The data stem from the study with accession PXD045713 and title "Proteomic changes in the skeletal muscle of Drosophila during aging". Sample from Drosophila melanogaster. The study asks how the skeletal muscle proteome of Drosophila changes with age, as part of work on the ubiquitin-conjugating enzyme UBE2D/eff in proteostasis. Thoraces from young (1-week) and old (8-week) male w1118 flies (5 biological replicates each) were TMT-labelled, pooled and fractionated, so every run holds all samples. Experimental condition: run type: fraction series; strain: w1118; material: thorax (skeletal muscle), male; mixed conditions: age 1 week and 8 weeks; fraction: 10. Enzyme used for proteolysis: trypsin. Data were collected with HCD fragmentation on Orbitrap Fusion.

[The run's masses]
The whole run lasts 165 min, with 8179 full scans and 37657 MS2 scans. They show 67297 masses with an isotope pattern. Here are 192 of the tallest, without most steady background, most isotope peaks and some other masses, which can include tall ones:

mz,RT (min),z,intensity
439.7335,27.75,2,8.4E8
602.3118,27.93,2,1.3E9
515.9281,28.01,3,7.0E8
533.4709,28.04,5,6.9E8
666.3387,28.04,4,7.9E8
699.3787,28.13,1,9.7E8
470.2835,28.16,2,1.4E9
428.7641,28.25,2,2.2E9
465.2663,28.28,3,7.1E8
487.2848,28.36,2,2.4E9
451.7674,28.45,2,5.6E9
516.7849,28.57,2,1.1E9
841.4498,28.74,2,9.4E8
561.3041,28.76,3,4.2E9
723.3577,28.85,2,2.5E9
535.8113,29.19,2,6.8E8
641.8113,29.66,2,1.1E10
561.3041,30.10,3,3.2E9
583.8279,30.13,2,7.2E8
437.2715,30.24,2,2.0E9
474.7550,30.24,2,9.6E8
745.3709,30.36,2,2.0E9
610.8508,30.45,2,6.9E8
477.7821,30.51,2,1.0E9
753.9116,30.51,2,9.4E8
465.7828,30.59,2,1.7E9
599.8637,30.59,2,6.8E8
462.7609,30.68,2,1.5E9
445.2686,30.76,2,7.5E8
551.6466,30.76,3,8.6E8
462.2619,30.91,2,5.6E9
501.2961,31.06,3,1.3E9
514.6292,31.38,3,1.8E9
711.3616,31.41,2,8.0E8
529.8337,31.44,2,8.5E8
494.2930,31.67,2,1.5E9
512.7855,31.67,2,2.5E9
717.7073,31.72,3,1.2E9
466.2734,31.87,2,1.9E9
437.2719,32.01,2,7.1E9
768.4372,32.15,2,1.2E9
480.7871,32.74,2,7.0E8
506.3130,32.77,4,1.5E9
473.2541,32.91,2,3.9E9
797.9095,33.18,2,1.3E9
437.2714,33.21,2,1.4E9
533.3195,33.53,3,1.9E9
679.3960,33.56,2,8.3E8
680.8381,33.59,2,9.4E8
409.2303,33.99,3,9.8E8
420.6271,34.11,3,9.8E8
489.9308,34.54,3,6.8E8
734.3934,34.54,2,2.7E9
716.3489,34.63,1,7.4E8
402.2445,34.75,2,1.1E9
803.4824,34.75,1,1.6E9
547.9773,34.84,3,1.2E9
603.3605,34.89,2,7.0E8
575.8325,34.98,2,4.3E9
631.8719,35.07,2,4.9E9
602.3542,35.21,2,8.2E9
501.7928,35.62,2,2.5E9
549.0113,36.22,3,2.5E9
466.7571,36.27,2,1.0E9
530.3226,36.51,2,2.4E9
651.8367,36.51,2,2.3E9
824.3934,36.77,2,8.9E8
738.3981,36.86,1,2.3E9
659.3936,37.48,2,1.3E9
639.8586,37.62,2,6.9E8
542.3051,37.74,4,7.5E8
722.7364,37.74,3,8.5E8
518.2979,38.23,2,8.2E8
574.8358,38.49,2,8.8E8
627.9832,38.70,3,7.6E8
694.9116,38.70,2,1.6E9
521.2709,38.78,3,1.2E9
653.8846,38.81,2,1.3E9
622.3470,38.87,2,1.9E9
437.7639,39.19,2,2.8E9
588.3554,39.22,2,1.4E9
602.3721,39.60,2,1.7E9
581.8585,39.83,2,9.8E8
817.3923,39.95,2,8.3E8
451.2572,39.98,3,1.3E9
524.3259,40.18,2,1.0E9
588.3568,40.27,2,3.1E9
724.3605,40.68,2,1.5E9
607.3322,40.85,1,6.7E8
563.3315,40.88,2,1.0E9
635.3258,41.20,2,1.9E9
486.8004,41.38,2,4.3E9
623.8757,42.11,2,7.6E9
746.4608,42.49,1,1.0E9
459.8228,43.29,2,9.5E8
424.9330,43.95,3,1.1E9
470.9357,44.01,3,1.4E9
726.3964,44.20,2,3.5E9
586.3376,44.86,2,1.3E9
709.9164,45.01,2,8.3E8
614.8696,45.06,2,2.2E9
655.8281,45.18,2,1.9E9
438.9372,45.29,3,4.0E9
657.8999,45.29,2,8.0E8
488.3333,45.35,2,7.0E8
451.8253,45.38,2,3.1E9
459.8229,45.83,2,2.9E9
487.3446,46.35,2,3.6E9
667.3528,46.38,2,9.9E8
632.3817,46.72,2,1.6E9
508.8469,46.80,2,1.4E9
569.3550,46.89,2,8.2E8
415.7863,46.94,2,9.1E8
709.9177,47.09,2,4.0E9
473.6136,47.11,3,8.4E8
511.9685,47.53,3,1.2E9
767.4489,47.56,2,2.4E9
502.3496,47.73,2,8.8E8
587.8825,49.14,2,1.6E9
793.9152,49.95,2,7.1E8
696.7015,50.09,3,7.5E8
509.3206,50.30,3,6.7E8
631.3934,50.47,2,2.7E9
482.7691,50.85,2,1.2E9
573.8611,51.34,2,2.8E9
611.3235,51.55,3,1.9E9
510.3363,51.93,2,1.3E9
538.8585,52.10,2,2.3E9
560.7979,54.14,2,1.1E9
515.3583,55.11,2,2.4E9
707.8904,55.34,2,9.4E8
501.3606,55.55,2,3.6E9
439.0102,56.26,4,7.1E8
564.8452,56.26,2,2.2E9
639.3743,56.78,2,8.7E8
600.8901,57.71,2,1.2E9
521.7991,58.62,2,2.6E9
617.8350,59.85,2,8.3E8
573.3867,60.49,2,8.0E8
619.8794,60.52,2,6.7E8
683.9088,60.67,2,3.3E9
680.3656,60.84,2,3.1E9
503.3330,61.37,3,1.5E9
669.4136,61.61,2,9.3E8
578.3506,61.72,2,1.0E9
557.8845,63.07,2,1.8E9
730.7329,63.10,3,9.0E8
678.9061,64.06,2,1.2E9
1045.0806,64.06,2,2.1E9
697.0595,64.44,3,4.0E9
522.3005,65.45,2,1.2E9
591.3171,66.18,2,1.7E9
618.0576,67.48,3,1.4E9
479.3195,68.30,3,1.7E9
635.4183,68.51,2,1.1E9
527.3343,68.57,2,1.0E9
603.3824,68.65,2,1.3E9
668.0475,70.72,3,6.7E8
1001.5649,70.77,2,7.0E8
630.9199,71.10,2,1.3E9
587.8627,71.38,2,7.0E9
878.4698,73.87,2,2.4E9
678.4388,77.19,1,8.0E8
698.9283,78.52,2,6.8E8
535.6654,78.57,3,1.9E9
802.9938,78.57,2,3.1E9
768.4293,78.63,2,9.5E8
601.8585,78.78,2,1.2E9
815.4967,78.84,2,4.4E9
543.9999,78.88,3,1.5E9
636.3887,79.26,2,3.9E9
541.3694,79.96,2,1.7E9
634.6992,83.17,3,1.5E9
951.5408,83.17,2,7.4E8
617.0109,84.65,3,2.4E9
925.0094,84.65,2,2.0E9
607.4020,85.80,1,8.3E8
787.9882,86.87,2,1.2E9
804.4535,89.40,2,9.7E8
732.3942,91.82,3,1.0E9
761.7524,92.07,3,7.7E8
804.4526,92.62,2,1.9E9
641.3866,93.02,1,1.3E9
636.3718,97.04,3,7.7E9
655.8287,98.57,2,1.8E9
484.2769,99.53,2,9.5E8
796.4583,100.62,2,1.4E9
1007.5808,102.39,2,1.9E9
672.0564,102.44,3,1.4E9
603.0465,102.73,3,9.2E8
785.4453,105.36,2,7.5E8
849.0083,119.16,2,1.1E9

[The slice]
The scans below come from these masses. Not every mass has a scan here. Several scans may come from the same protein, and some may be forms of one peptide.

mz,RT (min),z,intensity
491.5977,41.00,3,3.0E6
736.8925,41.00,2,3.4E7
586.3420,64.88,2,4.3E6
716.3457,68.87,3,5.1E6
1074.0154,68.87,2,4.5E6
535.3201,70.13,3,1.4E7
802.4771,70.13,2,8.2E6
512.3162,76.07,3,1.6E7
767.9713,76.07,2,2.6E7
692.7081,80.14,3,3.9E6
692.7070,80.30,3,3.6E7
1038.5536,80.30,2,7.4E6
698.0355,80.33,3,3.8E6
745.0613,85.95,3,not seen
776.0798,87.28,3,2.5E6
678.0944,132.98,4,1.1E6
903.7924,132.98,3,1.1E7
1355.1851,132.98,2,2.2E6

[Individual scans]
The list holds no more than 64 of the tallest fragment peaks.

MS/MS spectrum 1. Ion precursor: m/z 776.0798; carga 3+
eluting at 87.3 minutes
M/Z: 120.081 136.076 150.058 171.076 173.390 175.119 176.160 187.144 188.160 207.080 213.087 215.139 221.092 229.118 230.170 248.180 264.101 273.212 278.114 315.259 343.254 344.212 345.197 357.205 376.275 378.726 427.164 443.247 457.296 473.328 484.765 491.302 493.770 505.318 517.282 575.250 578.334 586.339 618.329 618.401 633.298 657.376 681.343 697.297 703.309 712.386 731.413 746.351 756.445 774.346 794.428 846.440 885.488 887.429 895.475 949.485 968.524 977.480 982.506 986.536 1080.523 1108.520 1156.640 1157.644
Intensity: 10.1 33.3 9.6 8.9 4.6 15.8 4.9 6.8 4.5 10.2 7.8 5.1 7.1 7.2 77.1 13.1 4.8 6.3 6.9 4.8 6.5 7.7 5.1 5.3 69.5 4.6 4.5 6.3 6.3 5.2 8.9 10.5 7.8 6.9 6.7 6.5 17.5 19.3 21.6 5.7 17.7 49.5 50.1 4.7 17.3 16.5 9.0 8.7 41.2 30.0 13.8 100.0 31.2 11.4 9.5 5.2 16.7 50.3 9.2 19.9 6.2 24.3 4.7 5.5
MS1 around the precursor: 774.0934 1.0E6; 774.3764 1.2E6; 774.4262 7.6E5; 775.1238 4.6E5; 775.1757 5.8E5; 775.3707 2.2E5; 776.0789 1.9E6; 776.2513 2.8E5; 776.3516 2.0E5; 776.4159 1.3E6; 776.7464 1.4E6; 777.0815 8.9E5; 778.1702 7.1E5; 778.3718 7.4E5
Fragment matches: 376.275 [y1+]; 491.302 [y2+]; 578.334 [y3+]; 681.343 [y4+]; 794.428 [y5+]; 895.475 [y6+]; 982.506 [y7+]; 344.212 [b1+]; 457.296 [b2+]; 586.339 [b3+]; 657.376 [b4+]; 756.445 [b5+]; 885.488 [b6+]; 986.536 [b7+]; 1156.640 [b9+]; 968.524 [b7-H2O+]; 443.247 [internal VETL]; 230.170 [tag ion]; 1157.644 [b9+ iso1]
Peptide: [+229.1629]-NLEAVETLGSTSTICSDK[+229.1629]
ID confidence: 0.90
Other contenders: none in contention

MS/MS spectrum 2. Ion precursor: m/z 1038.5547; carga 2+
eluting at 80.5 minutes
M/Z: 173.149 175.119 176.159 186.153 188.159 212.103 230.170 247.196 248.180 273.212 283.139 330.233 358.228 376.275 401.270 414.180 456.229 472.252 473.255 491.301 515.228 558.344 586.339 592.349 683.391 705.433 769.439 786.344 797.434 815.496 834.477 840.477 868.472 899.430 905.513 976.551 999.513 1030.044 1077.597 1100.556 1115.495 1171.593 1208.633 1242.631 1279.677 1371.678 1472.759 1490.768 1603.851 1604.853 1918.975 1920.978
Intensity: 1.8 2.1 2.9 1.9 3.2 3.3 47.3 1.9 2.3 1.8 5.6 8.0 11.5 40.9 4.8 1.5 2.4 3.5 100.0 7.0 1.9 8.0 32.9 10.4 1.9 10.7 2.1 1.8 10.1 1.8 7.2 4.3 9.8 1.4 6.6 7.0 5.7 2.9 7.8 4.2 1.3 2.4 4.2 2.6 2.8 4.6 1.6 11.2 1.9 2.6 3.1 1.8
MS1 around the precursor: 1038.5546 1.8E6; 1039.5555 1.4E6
Fragment matches: 376.275 [y1+]; 491.301 [y2+]; 592.349 [y3+]; 705.433 [y4+]; 834.477 [y5+]; 905.513 [y6+]; 976.551 [y7+]; 1077.597 [y8+]; 1208.633 [y9+]; 1279.677 [y10+]; 1490.768 [y12+]; 1603.851 [y13+]; 358.228 [b1+]; 473.255 [b2+]; 586.339 [b3+]; 683.391 [b4+]; 797.434 [b5+]; 868.472 [b6+]; 999.513 [b7+]; 1100.556 [b8+]; 1171.593 [b9+]; 1242.631 [b10+]; 1371.678 [b11+]; 1472.759 [y12-H2O+]; 456.229 [b2-NH3+]; 330.233 [a1+]; 558.344 [a3+]; 769.439 [a5+]; 840.477 [a6+]; 1030.044 [prec-NH3++]; 212.103 [internal PN]; 283.139 [internal PNA]; 414.180 [internal PNAM]; 515.228 [internal PNAMT]; 230.170 [tag ion]; 1604.853 [y13+ iso1]
Peptide: (+229.16)-QDLPNAMTAAELTDK(+229.16)
ID confidence: 0.99
Other contenders: none in contention

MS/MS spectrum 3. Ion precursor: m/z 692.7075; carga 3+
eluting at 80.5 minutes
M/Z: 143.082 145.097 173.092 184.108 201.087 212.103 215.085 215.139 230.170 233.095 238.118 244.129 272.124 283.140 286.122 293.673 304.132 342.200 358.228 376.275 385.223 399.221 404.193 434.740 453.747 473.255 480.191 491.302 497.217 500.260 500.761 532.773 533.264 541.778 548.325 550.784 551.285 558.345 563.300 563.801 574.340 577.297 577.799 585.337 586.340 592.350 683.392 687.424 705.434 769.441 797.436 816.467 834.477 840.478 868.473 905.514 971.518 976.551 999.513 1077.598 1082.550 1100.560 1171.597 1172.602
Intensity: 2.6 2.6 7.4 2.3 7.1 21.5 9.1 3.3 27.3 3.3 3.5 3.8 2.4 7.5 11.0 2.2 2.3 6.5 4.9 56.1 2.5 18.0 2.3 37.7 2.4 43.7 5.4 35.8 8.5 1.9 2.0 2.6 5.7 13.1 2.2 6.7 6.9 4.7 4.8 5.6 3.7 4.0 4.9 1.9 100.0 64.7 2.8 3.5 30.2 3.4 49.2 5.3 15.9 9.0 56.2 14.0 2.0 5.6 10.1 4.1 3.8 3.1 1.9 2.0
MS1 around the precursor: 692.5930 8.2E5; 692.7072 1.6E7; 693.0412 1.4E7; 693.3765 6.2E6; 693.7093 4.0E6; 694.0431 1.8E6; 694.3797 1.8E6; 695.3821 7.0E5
The same neutral mass as scan 2, at another charge and at about the same time. Shared peaks include that scan's y1+, y2+, y3+, y4+, y5+, y6+, y7+ and y8+.
Fragment matches: 376.275 [y1+]; 491.302 [y2+]; 592.350 [y3+]; 705.434 [y4+]; 834.477 [y5+]; 905.514 [y6+]; 976.551 [y7+]; 1077.598 [y8+]; 358.228 [b1+]; 473.255 [b2+]; 586.340 [b3+]; 683.392 [b4+]; 797.436 [b5+]; 868.473 [b6+]; 999.513 [b7+]; 1100.560 [b8+]; 1171.597 [b9+]; 574.340 [y3-H2O+]; 687.424 [y4-H2O+]; 816.467 [y5-H2O+]; 1082.550 [b8-H2O+]; 558.345 [a3+]; 769.441 [a5+]; 840.478 [a6+]; 971.518 [a7+]; 143.082 [internal AA]; 145.097 [internal TA-CO]; 173.092 [internal TA]; 184.108 [internal PN-CO]; 201.087 [internal AE]; 212.103 [internal PN]; 215.085 [internal MT-H2O]; 215.139 [internal LT]; 233.095 [internal MT]; 244.129 [internal TAA]; 272.124 [internal AAE]; 283.140 [internal PNA]; 286.122 [internal AMT-H2O]; 304.132 [internal AMT]; 230.170 [tag ion]; 1172.602 [b9+ iso1]
Peptide: (+229.16)-QDLPNAMTAAELTDK(+229.16)
ID confidence: 0.99
Other contenders: none in contention

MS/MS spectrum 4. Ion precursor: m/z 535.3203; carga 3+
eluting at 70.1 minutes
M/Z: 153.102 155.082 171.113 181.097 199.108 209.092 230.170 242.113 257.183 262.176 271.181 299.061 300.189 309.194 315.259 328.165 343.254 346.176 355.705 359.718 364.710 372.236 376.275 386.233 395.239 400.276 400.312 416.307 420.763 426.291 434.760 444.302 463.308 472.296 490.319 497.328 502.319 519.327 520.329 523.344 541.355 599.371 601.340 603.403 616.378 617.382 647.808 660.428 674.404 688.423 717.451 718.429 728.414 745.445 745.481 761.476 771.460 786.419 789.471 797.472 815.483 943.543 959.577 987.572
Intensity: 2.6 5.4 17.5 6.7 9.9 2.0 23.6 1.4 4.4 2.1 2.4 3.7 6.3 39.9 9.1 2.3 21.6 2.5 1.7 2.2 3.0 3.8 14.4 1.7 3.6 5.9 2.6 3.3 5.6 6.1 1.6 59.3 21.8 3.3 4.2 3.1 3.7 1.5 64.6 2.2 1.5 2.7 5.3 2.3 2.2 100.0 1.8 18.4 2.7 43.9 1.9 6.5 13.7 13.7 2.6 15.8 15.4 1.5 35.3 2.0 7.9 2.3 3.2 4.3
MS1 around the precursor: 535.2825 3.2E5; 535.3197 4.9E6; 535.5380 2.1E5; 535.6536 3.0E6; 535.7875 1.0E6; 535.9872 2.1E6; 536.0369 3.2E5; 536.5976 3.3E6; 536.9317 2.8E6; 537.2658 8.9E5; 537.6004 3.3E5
Fragment matches: 376.275 [y1+]; 463.308 [y2+]; 520.329 [y3+]; 617.382 [y4+]; 309.194 [y4++]; 718.429 [y5+]; 359.718 [y5++]; 815.483 [y6+]; 343.254 [b1+]; 444.302 [b2+]; 541.355 [b3+]; 688.423 [b4+]; 789.471 [b5+]; 987.572 [b7+]; 502.319 [y3-H2O+]; 599.371 [y4-H2O+]; 300.189 [y4-H2O++]; 797.472 [y6-H2O+]; 426.291 [b2-H2O+]; 523.344 [b3-H2O+]; 771.460 [b5-H2O+]; 315.259 [a1+]; 416.307 [a2+]; 660.428 [a4+]; 761.476 [a5+]; 959.577 [a7+]; 155.082 [internal PG]; 171.113 [internal TP-CO]; 181.097 [internal TP-H2O]; 199.108 [internal TP]; 242.113 [internal PGS]; 328.165 [internal TPF-H2O]; 346.176 [internal TPF]; 230.170 [tag ion]
Peptide: (+229.16)-ITPFTPTPGSK(+229.16)
ID confidence: 0.99
Other contenders: none in contention

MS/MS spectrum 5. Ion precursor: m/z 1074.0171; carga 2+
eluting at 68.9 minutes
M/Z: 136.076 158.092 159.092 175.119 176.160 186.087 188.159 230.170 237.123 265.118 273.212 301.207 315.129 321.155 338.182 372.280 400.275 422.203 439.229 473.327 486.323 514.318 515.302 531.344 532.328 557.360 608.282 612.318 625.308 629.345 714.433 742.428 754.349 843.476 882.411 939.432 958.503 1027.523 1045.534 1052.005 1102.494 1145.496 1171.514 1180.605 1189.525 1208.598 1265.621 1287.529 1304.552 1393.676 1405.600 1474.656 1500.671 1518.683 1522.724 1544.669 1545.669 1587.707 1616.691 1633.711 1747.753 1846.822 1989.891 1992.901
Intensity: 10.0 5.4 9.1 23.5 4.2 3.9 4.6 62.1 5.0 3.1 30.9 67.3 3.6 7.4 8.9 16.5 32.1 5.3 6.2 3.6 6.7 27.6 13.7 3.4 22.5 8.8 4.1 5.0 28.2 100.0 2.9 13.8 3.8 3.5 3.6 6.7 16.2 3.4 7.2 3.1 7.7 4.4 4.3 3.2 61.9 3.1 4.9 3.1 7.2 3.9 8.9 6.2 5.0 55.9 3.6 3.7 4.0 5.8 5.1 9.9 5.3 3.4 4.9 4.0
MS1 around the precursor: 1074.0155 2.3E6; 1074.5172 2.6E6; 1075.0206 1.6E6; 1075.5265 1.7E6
Fragment matches: 175.119 [y1+]; 338.182 [y2+]; 439.229 [y3+]; 625.308 [y4+]; 754.349 [y5+]; 882.411 [y6+]; 939.432 [y7+]; 1102.494 [y8+]; 1189.525 [y9+]; 1304.552 [y10+]; 1405.600 [y11+]; 1518.683 [y12+]; 1633.711 [y13+]; 1747.753 [y14+]; 1846.822 [y15+]; 301.207 [b1+]; 400.275 [b2+]; 514.318 [b3+]; 629.345 [b4+]; 742.428 [b5+]; 843.476 [b6+]; 958.503 [b7+]; 1045.534 [b8+]; 1208.598 [b9+]; 1265.621 [b10+]; 1393.676 [b11+]; 1522.724 [b12+]; 158.092 [y1-NH3+]; 321.155 [y2-NH3+]; 422.203 [y3-NH3+]; 608.282 [y4-NH3+]; 1171.514 [y9-H2O+]; 1287.529 [y10-NH3+]; 1500.671 [y12-H2O+]; 1616.691 [y13-NH3+]; 612.318 [b4-NH3+]; 1027.523 [b8-H2O+]; 273.212 [a1+]; 372.280 [a2+]; 486.323 [a3+]; 714.433 [a5+]; 1180.605 [a9+]; 186.087 [internal GQ]; 237.123 [internal TY-CO]; 265.118 [internal TY]; 315.129 [internal GQE]; 136.076 [Y immonium]; 159.092 [W immonium]; 230.170 [tag ion]
Peptide: (+229.16)-AVNDLTDSYGQEWTYR
ID confidence: 0.99
Other contenders: none in contention

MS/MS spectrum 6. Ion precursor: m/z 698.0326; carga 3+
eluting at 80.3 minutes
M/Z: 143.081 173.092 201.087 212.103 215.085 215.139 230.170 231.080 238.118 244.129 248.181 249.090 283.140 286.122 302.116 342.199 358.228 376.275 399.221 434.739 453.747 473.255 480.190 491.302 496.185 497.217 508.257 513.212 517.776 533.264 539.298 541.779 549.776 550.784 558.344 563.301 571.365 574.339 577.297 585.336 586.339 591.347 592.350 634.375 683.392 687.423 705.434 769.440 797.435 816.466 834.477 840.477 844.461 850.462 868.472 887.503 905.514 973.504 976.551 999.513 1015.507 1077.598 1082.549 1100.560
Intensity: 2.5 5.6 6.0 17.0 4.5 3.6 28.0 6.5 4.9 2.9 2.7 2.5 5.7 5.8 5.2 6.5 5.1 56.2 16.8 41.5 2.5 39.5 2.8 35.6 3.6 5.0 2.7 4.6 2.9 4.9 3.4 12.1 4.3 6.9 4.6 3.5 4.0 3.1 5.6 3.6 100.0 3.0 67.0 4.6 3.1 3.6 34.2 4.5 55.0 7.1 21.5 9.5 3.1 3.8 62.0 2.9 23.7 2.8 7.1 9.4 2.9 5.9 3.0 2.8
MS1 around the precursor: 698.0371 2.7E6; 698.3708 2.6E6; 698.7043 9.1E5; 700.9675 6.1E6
Relative to scan 3, this peptide measures about 15.98 Da heavier. Shared peaks include scan 3's y1+, y2+, y3+, y4+, y5+, y6+, y7+ and y8+. Moved by the same mass: that scan's b7+ to 1015.507.
Fragment matches: 376.275 [y1+]; 491.302 [y2+]; 592.350 [y3+]; 705.434 [y4+]; 834.477 [y5+]; 905.514 [y6+]; 976.551 [y7+]; 1077.598 [y8+]; 539.298 [y8++]; 358.228 [b1+]; 473.255 [b2+]; 586.339 [b3+]; 683.392 [b4+]; 797.435 [b5+]; 868.472 [b6+]; 1015.507 [b7+]; 574.339 [y3-H2O+]; 687.423 [y4-H2O+]; 816.466 [y5-H2O+]; 887.503 [y6-H2O+]; 850.462 [b6-H2O+]; 558.344 [a3+]; 769.440 [a5+]; 840.477 [a6+]; 143.081 [internal AA]; 173.092 [internal TA]; 201.087 [internal AE]; 212.103 [internal PN]; 215.139 [internal LT]; 231.080 [internal M(+15.99)T-H2O]; 244.129 [internal TAA]; 249.090 [internal M(+15.99)T]; 283.140 [internal PNA]; 230.170 [tag ion]
Peptide: (+229.16)-QDLPNAM(+15.99)TAAELTDK(+229.16)
ID confidence: 0.90
Other contenders: none in contention

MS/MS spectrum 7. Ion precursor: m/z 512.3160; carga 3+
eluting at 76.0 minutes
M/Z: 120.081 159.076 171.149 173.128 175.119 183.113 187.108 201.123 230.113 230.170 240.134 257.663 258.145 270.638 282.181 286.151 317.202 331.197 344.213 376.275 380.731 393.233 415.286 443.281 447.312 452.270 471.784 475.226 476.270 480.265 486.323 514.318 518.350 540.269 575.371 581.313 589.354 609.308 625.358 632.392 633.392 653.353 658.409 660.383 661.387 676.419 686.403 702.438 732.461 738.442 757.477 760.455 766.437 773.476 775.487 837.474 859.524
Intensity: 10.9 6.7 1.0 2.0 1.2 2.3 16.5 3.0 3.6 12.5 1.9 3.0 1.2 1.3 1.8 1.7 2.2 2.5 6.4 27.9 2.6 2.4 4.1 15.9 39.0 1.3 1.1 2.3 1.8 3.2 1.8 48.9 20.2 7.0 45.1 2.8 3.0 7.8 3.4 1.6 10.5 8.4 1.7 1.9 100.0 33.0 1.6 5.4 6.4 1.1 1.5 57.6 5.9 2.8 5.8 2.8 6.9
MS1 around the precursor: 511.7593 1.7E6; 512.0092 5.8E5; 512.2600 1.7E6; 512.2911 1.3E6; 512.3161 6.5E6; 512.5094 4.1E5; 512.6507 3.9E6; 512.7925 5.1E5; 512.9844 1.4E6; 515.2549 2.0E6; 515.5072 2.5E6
Fragment matches: 376.275 [y1+]; 447.312 [y2+]; 518.350 [y3+]; 575.371 [y4+]; 676.419 [y5+]; 775.487 [y6+]; 344.213 [b1+]; 443.281 [b2+]; 514.318 [b3+]; 661.387 [b4+]; 760.455 [b5+]; 859.524 [b6+]; 658.409 [y5-H2O+]; 757.477 [y6-H2O+]; 415.286 [a2+]; 486.323 [a3+]; 633.392 [a4+]; 732.461 [a5+]; 159.076 [internal TG]; 173.128 [internal VT-CO]; 183.113 [internal VT-H2O]; 201.123 [internal VT]; 230.113 [internal TGA]; 240.134 [internal VTG-H2O]; 258.145 [internal VTG]; 120.081 [F immonium]; 230.170 [tag ion]
Peptide: (+229.16)-NVAFVVTGAAK(+229.16)
ID confidence: 0.99
Other contenders: none in contention

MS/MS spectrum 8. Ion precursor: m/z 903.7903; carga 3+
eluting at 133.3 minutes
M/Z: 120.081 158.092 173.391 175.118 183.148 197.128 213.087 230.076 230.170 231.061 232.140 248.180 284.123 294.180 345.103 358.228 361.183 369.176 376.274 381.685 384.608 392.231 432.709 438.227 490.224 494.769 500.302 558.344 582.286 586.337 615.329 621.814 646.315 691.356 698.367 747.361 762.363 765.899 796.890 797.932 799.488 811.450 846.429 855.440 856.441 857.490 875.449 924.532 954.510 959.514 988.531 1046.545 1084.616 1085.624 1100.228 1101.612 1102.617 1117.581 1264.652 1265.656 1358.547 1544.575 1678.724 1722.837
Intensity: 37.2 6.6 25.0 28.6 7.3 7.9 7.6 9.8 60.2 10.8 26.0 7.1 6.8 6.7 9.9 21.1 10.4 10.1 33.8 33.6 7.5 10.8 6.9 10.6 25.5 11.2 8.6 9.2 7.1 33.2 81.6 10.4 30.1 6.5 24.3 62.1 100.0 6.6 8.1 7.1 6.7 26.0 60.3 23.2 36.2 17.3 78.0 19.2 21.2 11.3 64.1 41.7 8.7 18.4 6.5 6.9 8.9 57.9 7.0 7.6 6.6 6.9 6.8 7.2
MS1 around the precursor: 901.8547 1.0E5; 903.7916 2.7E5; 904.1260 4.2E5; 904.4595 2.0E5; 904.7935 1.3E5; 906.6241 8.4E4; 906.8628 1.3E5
Fragment matches: 175.118 [y1+]; 232.140 [y2+]; 361.183 [y3+]; 490.224 [y4+]; 646.315 [y6+]; 747.361 [y7+]; 846.429 [y8+]; 959.514 [y9+]; 1046.545 [y10+]; 1117.581 [y11+]; 1264.652 [y12+]; 358.228 [b1+]; 500.302 [b3+]; 615.329 [b4+]; 762.363 [b5+]; 875.449 [b6+]; 988.531 [b7+]; 1101.612 [b8+]; 158.092 [y1-NH3+]; 698.367 [b5-CH4SO+]; 811.450 [b6-CH4SO+]; 924.532 [b7-CH4SO+]; 230.076 [internal DN]; 231.061 [internal DD]; 345.103 [internal DDN]; 120.081 [F immonium]; 230.170 [tag ion]; 1102.617 [b8+ iso1]; 1265.656 [y12+ iso1]
Peptide: (+229.16)-QAADM(+15.99)ILLDDNFASIVTGVEEGR
ID confidence: 0.99
Other contenders: none in contention

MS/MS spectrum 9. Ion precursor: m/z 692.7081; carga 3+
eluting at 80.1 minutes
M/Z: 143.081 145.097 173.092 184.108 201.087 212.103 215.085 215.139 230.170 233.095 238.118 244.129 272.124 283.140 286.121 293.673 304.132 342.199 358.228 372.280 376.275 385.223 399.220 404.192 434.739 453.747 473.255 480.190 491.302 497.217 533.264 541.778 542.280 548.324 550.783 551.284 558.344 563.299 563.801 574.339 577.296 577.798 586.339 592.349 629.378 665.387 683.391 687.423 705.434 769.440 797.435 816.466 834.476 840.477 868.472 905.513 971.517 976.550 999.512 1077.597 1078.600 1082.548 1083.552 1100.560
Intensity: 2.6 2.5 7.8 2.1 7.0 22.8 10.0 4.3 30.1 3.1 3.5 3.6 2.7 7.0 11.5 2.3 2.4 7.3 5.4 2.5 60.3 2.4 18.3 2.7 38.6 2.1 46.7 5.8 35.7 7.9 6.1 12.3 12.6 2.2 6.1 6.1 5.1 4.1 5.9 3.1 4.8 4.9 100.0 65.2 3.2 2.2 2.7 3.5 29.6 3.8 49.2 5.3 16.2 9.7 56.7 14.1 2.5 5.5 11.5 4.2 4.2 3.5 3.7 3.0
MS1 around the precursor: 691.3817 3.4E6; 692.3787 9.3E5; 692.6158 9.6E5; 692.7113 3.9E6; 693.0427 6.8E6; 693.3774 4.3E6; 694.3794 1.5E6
Same precursor as scan 3 and at about the same time. Shared peaks include that scan's y1+, y2+, y3+, y4+, y5+, y6+, y7+ and y8+.
Fragment matches: 376.275 [y1+]; 491.302 [y2+]; 592.349 [y3+]; 705.434 [y4+]; 834.476 [y5+]; 905.513 [y6+]; 976.550 [y7+]; 1077.597 [y8+]; 358.228 [b1+]; 473.255 [b2+]; 586.339 [b3+]; 683.391 [b4+]; 797.435 [b5+]; 868.472 [b6+]; 999.512 [b7+]; 1100.560 [b8+]; 574.339 [y3-H2O+]; 687.423 [y4-H2O+]; 816.466 [y5-H2O+]; 665.387 [b4-H2O+]; 1082.548 [b8-H2O+]; 558.344 [a3+]; 769.440 [a5+]; 840.477 [a6+]; 971.517 [a7+]; 143.081 [internal AA]; 145.097 [internal TA-CO]; 173.092 [internal TA]; 184.108 [internal PN-CO]; 201.087 [internal AE]; 212.103 [internal PN]; 215.085 [internal MT-H2O]; 215.139 [internal LT]; 233.095 [internal MT]; 244.129 [internal TAA]; 272.124 [internal AAE]; 283.140 [internal PNA]; 286.121 [internal AMT-H2O]; 304.132 [internal AMT]; 230.170 [tag ion]; 1078.600 [y8+ iso1]; 1083.552 [b8-H2O+ iso1]
Peptide: (+229.16)-QDLPNAMTAAELTDK(+229.16)
ID confidence: 0.99
Other contenders: none in contention

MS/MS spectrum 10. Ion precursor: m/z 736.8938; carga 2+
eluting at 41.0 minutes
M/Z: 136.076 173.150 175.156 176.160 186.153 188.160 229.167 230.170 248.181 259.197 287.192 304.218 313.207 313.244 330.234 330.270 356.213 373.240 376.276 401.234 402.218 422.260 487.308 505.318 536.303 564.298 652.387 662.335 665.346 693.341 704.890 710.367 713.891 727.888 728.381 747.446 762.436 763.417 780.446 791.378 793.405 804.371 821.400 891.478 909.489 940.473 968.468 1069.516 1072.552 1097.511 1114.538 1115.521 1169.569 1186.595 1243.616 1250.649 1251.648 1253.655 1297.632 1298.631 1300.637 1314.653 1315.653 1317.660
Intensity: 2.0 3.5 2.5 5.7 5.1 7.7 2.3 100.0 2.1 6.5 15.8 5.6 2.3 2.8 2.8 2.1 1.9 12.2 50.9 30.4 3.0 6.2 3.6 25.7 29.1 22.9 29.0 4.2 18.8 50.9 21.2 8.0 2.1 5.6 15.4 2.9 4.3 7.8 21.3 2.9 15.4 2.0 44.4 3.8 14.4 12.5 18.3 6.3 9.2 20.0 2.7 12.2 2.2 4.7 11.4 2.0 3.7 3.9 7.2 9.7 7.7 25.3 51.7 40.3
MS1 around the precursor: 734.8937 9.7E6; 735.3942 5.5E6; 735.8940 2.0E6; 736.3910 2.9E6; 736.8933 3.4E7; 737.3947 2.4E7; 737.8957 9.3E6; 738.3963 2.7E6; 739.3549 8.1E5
Fragment matches: 376.276 [y1+]; 505.318 [y2+]; 652.387 [y3+]; 780.446 [y4+]; 909.489 [y5+]; 1072.552 [y6+]; 1186.595 [y7+]; 287.192 [b1+]; 401.234 [b2+]; 564.298 [b3+]; 693.341 [b4+]; 821.400 [b5+]; 968.468 [b6+]; 1097.511 [b7+]; 487.308 [y2-H2O+]; 762.436 [y4-H2O+]; 763.417 [y4-NH3+]; 891.478 [y5-H2O+]; 1169.569 [y7-NH3+]; 804.371 [b5-NH3+]; 259.197 [a1+]; 373.240 [a2+]; 536.303 [a3+]; 665.346 [a4+]; 793.405 [a5+]; 940.473 [a6+]; 1069.516 [a7+]; 727.888 [prec-H2O++]; 728.381 [prec-NH3++]; 136.076 [Y immonium]; 230.170 [tag ion]
Peptide: (+229.16)-GNYEQFEK(+229.16)
ID confidence: 0.99
Other contenders: none in contention

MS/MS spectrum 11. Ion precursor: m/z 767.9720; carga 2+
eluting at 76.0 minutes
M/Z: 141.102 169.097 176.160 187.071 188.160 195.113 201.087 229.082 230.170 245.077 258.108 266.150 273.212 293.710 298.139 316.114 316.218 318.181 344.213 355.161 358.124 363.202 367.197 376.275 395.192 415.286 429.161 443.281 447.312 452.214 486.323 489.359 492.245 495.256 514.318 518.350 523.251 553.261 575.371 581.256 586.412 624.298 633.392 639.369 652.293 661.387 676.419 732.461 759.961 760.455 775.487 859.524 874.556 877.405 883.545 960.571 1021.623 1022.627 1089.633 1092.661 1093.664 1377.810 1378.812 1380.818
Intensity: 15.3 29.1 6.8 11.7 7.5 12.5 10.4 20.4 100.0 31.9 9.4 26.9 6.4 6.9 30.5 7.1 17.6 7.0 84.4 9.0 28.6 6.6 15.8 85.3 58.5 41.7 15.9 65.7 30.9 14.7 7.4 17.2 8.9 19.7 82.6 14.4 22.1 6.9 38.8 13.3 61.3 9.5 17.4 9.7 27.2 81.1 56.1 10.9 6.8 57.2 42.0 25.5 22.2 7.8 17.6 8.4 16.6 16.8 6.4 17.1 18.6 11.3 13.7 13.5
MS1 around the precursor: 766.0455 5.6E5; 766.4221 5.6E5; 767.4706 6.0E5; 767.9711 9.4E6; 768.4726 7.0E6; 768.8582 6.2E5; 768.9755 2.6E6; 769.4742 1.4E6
The same neutral mass as scan 7, at another charge and at about the same time. The peaks in common include that scan's b5+, b6+, y1+, y2+, y3+, y4+, y5+ and y6+.
Fragment matches: 376.275 [y1+]; 447.312 [y2+]; 518.350 [y3+]; 575.371 [y4+]; 676.419 [y5+]; 775.487 [y6+]; 874.556 [y7+]; 1021.623 [y8+]; 1092.661 [y9+]; 344.213 [b1+]; 443.281 [b2+]; 514.318 [b3+]; 661.387 [b4+]; 760.455 [b5+]; 859.524 [b6+]; 960.571 [b7+]; 316.218 [a1+]; 415.286 [a2+]; 486.323 [a3+]; 633.392 [a4+]; 732.461 [a5+]; 318.181 [internal VAF]; 230.170 [tag ion]; 1022.627 [y8+ iso1]; 1093.664 [y9+ iso1]
Peptide: (+229.16)-NVAFVVTGAAK(+229.16)
ID confidence: 0.99
Other contenders: none in contention

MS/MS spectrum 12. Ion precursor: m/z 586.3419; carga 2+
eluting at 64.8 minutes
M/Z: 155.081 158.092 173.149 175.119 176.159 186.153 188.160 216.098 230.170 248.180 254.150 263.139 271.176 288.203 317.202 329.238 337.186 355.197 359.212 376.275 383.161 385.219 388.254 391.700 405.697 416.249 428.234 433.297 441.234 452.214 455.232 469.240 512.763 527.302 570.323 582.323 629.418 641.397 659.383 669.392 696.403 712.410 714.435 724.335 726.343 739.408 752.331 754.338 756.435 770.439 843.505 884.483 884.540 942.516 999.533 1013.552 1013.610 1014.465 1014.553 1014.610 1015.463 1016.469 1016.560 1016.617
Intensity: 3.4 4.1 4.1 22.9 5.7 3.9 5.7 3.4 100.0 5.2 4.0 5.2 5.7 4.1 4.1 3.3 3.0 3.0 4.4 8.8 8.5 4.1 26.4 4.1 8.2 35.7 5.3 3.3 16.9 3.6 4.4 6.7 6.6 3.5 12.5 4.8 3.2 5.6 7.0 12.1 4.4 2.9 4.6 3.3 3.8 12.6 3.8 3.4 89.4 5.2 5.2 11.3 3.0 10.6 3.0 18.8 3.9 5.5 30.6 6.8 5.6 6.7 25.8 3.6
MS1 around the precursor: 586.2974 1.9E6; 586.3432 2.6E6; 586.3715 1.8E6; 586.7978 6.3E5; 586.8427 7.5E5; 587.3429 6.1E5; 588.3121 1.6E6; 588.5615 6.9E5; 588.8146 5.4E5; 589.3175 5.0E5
Fragment matches: 175.119 [y1+]; 288.203 [y2+]; 659.383 [y6+]; 756.435 [y7+]; 416.249 [b1+]; 570.323 [b3+]; 669.392 [b4+]; 770.439 [b5+]; 884.483 [b6+]; 158.092 [y1-NH3+]; 271.176 [y2-NH3+]; 385.219 [y3-NH3+]; 739.408 [y7-NH3+]; 388.254 [a1+]; 641.397 [a4+]; 254.150 [internal PGV]; 355.197 [internal PGVT]; 469.240 [internal PGVTN]; 582.323 [internal PGVTNL]; 230.170 [tag ion]
Peptide: (+229.16)-WPGVTNLR
ID confidence: 0.99
Other contenders: none in contention

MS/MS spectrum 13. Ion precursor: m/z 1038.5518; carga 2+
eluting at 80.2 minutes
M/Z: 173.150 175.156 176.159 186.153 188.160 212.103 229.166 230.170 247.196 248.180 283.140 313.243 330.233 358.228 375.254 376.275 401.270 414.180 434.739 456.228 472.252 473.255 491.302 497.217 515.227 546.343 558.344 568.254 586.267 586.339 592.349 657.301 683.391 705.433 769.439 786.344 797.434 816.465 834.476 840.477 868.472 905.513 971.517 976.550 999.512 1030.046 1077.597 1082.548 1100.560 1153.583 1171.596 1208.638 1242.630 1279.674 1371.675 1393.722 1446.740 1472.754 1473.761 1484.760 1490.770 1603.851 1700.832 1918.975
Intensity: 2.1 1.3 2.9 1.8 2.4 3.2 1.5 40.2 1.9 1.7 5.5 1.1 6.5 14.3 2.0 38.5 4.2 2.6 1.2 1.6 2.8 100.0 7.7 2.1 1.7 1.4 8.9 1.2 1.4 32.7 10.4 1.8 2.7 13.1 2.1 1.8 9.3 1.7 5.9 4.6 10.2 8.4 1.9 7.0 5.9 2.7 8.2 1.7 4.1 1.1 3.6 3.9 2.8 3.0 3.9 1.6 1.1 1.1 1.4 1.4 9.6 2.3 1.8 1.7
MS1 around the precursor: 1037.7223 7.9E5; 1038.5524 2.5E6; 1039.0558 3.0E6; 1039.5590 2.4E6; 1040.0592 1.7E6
Same precursor as scan 2 and at about the same time. Shared peaks include scan 2's y5+, y6+, y7+, y8+, y9+, y10+, y12+ and y13+.
Fragment matches: 376.275 [y1+]; 491.302 [y2+]; 592.349 [y3+]; 705.433 [y4+]; 834.476 [y5+]; 905.513 [y6+]; 976.550 [y7+]; 1077.597 [y8+]; 1208.638 [y9+]; 1279.674 [y10+]; 1393.722 [y11+]; 1490.770 [y12+]; 1603.851 [y13+]; 358.228 [b1+]; 473.255 [b2+]; 586.339 [b3+]; 683.391 [b4+]; 797.434 [b5+]; 868.472 [b6+]; 999.512 [b7+]; 1100.560 [b8+]; 1171.596 [b9+]; 1242.630 [b10+]; 1371.675 [b11+]; 1484.760 [b12+]; 1700.832 [b14+]; 816.465 [y5-H2O+]; 1472.754 [y12-H2O+]; 456.228 [b2-NH3+]; 1082.548 [b8-H2O+]; 1153.583 [b9-H2O+]; 330.233 [a1+]; 558.344 [a3+]; 769.439 [a5+]; 840.477 [a6+]; 971.517 [a7+]; 1030.046 [prec-NH3++]; 212.103 [internal PN]; 283.140 [internal PNA]; 414.180 [internal PNAM]; 515.227 [internal PNAMT]; 586.267 [internal PNAMTA]; 230.170 [tag ion]; 1473.761 [y12-H2O+ iso1]
Peptide: (+229.16)-QDLPNAMTAAELTDK(+229.16)
ID confidence: 0.99
Other contenders: none in contention

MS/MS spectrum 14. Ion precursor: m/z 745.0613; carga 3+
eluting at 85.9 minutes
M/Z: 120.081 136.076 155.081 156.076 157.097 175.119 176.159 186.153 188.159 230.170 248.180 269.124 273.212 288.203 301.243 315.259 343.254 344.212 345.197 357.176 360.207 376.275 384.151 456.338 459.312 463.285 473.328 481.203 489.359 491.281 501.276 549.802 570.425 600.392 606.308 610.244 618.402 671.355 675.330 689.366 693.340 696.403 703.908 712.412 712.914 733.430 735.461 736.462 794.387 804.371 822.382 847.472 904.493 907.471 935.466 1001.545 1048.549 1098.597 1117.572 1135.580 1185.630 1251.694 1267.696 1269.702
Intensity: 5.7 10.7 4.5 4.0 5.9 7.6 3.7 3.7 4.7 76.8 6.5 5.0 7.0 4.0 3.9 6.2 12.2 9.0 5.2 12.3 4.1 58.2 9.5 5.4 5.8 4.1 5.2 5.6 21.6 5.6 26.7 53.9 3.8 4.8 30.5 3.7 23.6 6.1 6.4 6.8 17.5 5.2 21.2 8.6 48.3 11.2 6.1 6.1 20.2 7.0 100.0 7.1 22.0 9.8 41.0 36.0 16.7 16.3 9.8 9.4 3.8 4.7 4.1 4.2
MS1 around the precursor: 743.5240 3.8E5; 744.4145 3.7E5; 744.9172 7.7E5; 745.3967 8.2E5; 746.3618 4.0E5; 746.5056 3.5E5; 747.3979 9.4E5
Fragment matches: 376.275 [y1+]; 489.359 [y2+]; 618.402 [y3+]; 733.430 [y4+]; 847.472 [y5+]; 904.493 [y6+]; 1001.545 [y7+]; 501.276 [y7++]; 1098.597 [y8+]; 549.802 [y8++]; 1185.630 [y9+]; 344.212 [b1+]; 491.281 [b2+]; 606.308 [b3+]; 693.340 [b4+]; 822.382 [b5+]; 935.466 [b6+]; 1048.549 [b7+]; 1135.580 [b8+]; 600.392 [y3-H2O+]; 675.330 [b4-H2O+]; 804.371 [b5-H2O+]; 1117.572 [b8-H2O+]; 463.285 [a2+]; 794.387 [a5+]; 907.471 [a6+]; 155.081 [internal PG]; 269.124 [internal PGN]; 384.151 [internal PGND]; 481.203 [internal PPGND]; 610.244 [internal PPGNDE]; 120.081 [F immonium]; 230.170 [tag ion]
Peptide: (+229.16)-NFDSEILSPPGNDEIK(+229.16)
ID confidence: 0.99
Other contenders: none in contention

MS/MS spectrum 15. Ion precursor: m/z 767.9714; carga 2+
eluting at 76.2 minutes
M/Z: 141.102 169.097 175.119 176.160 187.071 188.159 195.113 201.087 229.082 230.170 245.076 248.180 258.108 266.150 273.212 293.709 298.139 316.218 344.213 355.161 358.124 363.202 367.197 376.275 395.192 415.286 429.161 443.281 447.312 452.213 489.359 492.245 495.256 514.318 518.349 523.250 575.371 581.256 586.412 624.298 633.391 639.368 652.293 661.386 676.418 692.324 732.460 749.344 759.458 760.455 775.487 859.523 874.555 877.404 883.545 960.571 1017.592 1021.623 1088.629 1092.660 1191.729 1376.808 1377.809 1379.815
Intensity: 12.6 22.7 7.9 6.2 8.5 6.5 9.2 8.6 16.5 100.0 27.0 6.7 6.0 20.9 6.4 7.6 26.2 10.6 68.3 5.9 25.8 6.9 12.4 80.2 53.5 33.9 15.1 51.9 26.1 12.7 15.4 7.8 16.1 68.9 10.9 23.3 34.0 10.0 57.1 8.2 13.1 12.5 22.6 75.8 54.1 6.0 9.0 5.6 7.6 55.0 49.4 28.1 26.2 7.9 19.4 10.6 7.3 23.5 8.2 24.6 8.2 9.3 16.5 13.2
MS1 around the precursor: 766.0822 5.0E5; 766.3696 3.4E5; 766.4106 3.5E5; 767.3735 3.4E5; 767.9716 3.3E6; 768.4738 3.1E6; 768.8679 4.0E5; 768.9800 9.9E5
Same precursor as scan 11 and at about the same time. The peaks in common include scan 11's y2+, y3+, y4+, y5+, y6+, y7+, y8+ and y9+.
Fragment matches: 376.275 [y1+]; 447.312 [y2+]; 518.349 [y3+]; 575.371 [y4+]; 676.418 [y5+]; 775.487 [y6+]; 874.555 [y7+]; 1021.623 [y8+]; 1092.660 [y9+]; 1191.729 [y10+]; 344.213 [b1+]; 443.281 [b2+]; 514.318 [b3+]; 661.386 [b4+]; 760.455 [b5+]; 859.523 [b6+]; 960.571 [b7+]; 1017.592 [b8+]; 1088.629 [b9+]; 316.218 [a1+]; 415.286 [a2+]; 633.391 [a4+]; 732.460 [a5+]; 759.458 [prec-NH3++]; 230.170 [tag ion]
Peptide: (+229.16)-NVAFVVTGAAK(+229.16)
ID confidence: 0.99
Other contenders: none in contention

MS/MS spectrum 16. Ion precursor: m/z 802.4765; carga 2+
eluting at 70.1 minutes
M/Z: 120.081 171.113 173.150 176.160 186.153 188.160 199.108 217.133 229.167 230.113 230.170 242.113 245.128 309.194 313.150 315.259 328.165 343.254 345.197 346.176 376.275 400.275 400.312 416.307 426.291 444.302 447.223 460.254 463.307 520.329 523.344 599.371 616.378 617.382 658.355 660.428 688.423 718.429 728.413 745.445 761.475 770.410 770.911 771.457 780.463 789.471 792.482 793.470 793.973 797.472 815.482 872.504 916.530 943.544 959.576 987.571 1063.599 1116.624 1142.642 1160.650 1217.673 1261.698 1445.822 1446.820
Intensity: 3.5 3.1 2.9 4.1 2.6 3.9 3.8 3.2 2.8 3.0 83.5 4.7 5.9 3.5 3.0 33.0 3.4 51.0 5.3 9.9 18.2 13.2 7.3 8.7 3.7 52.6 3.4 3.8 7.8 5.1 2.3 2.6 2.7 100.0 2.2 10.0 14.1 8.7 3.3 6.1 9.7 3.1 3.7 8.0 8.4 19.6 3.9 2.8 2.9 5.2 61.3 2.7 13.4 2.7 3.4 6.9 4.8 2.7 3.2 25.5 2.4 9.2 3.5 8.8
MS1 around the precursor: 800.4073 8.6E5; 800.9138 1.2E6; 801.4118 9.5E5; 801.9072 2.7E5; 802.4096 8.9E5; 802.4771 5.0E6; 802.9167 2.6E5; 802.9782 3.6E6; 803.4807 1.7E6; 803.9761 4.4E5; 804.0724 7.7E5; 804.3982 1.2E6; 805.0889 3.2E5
Same neutral mass as scan 4, at another charge and at about the same time. Recurring here: that scan's b5+, b7+, y1+, y2+, y3+, y4+, y5+ and y6+.
Fragment matches: 376.275 [y1+]; 463.307 [y2+]; 520.329 [y3+]; 617.382 [y4+]; 718.429 [y5+]; 815.482 [y6+]; 916.530 [y7+]; 1063.599 [y8+]; 1160.650 [y9+]; 1261.698 [y10+]; 343.254 [b1+]; 444.302 [b2+]; 688.423 [b4+]; 789.471 [b5+]; 987.571 [b7+]; 599.371 [y4-H2O+]; 797.472 [y6-H2O+]; 1142.642 [y9-H2O+]; 426.291 [b2-H2O+]; 523.344 [b3-H2O+]; 771.457 [b5-H2O+]; 315.259 [a1+]; 416.307 [a2+]; 660.428 [a4+]; 761.475 [a5+]; 959.576 [a7+]; 793.470 [prec-H2O++]; 171.113 [internal TP-CO]; 199.108 [internal TP]; 217.133 [internal PF-CO]; 242.113 [internal PGS]; 245.128 [internal PF]; 328.165 [internal TPF-H2O]; 346.176 [internal TPF]; 447.223 [internal TPFT]; 120.081 [F immonium]; 230.170 [tag ion]; 793.973 [prec-H2O++ iso1]
Peptide: (+229.16)-ITPFTPTPGSK(+229.16)
ID confidence: 0.99
Other contenders: none in contention

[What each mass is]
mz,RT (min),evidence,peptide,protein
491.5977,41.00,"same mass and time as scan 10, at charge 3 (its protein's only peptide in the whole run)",(+229.16)-GNYEQFEK(+229.16),ATP-binding cassette sub-family F member 3 (Q9VW13) (rests on one peptide)
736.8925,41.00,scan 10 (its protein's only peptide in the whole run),(+229.16)-GNYEQFEK(+229.16),ATP-binding cassette sub-family F member 3 (Q9VW13) (rests on one peptide)
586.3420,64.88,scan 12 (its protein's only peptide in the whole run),(+229.16)-WPGVTNLR,Rbcn-3A (rests on one peptide)
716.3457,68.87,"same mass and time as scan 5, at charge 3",(+229.16)-AVNDLTDSYGQEWTYR,Atpalpha
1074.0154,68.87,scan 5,(+229.16)-AVNDLTDSYGQEWTYR,Atpalpha
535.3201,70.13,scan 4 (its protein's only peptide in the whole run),(+229.16)-ITPFTPTPGSK(+229.16),ABCB7 (rests on one peptide)
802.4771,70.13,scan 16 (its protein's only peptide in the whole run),(+229.16)-ITPFTPTPGSK(+229.16),ABCB7 (rests on one peptide)
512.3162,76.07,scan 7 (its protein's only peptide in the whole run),(+229.16)-NVAFVVTGAAK(+229.16),Pgls (rests on one peptide)
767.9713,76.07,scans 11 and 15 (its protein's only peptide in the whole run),(+229.16)-NVAFVVTGAAK(+229.16),Pgls (rests on one peptide)
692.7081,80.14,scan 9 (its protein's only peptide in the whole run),(+229.16)-QDLPNAMTAAELTDK(+229.16),Arf4 (rests on one peptide)
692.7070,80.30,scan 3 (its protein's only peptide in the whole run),(+229.16)-QDLPNAMTAAELTDK(+229.16),Arf4 (rests on one peptide)
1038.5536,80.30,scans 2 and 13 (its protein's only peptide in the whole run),(+229.16)-QDLPNAMTAAELTDK(+229.16),Arf4 (rests on one peptide)
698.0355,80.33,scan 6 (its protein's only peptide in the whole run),(+229.16)-QDLPNAM(+15.99)TAAELTDK(+229.16),Arf4 (rests on one peptide)
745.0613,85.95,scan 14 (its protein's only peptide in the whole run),(+229.16)-NFDSEILSPPGNDEIK(+229.16),mew (rests on one peptide)
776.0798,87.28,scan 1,[+229.1629]-NLEAVETLGSTSTICSDK[+229.1629],Atpalpha
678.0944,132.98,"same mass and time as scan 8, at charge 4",(+229.16)-QAADM(+15.99)ILLDDNFASIVTGVEEGR,Atpalpha
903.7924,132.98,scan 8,(+229.16)-QAADM(+15.99)ILLDDNFASIVTGVEEGR,Atpalpha
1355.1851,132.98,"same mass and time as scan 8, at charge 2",(+229.16)-QAADM(+15.99)ILLDDNFASIVTGVEEGR,Atpalpha

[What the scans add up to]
- Scans 1, 5 and 8: 3 peptides of Sodium/potassium-transporting ATPase subunit alpha (Atpalpha, P13607). These scans cover residues 378-395, 762-784 and 912-927 of its 1041 residues.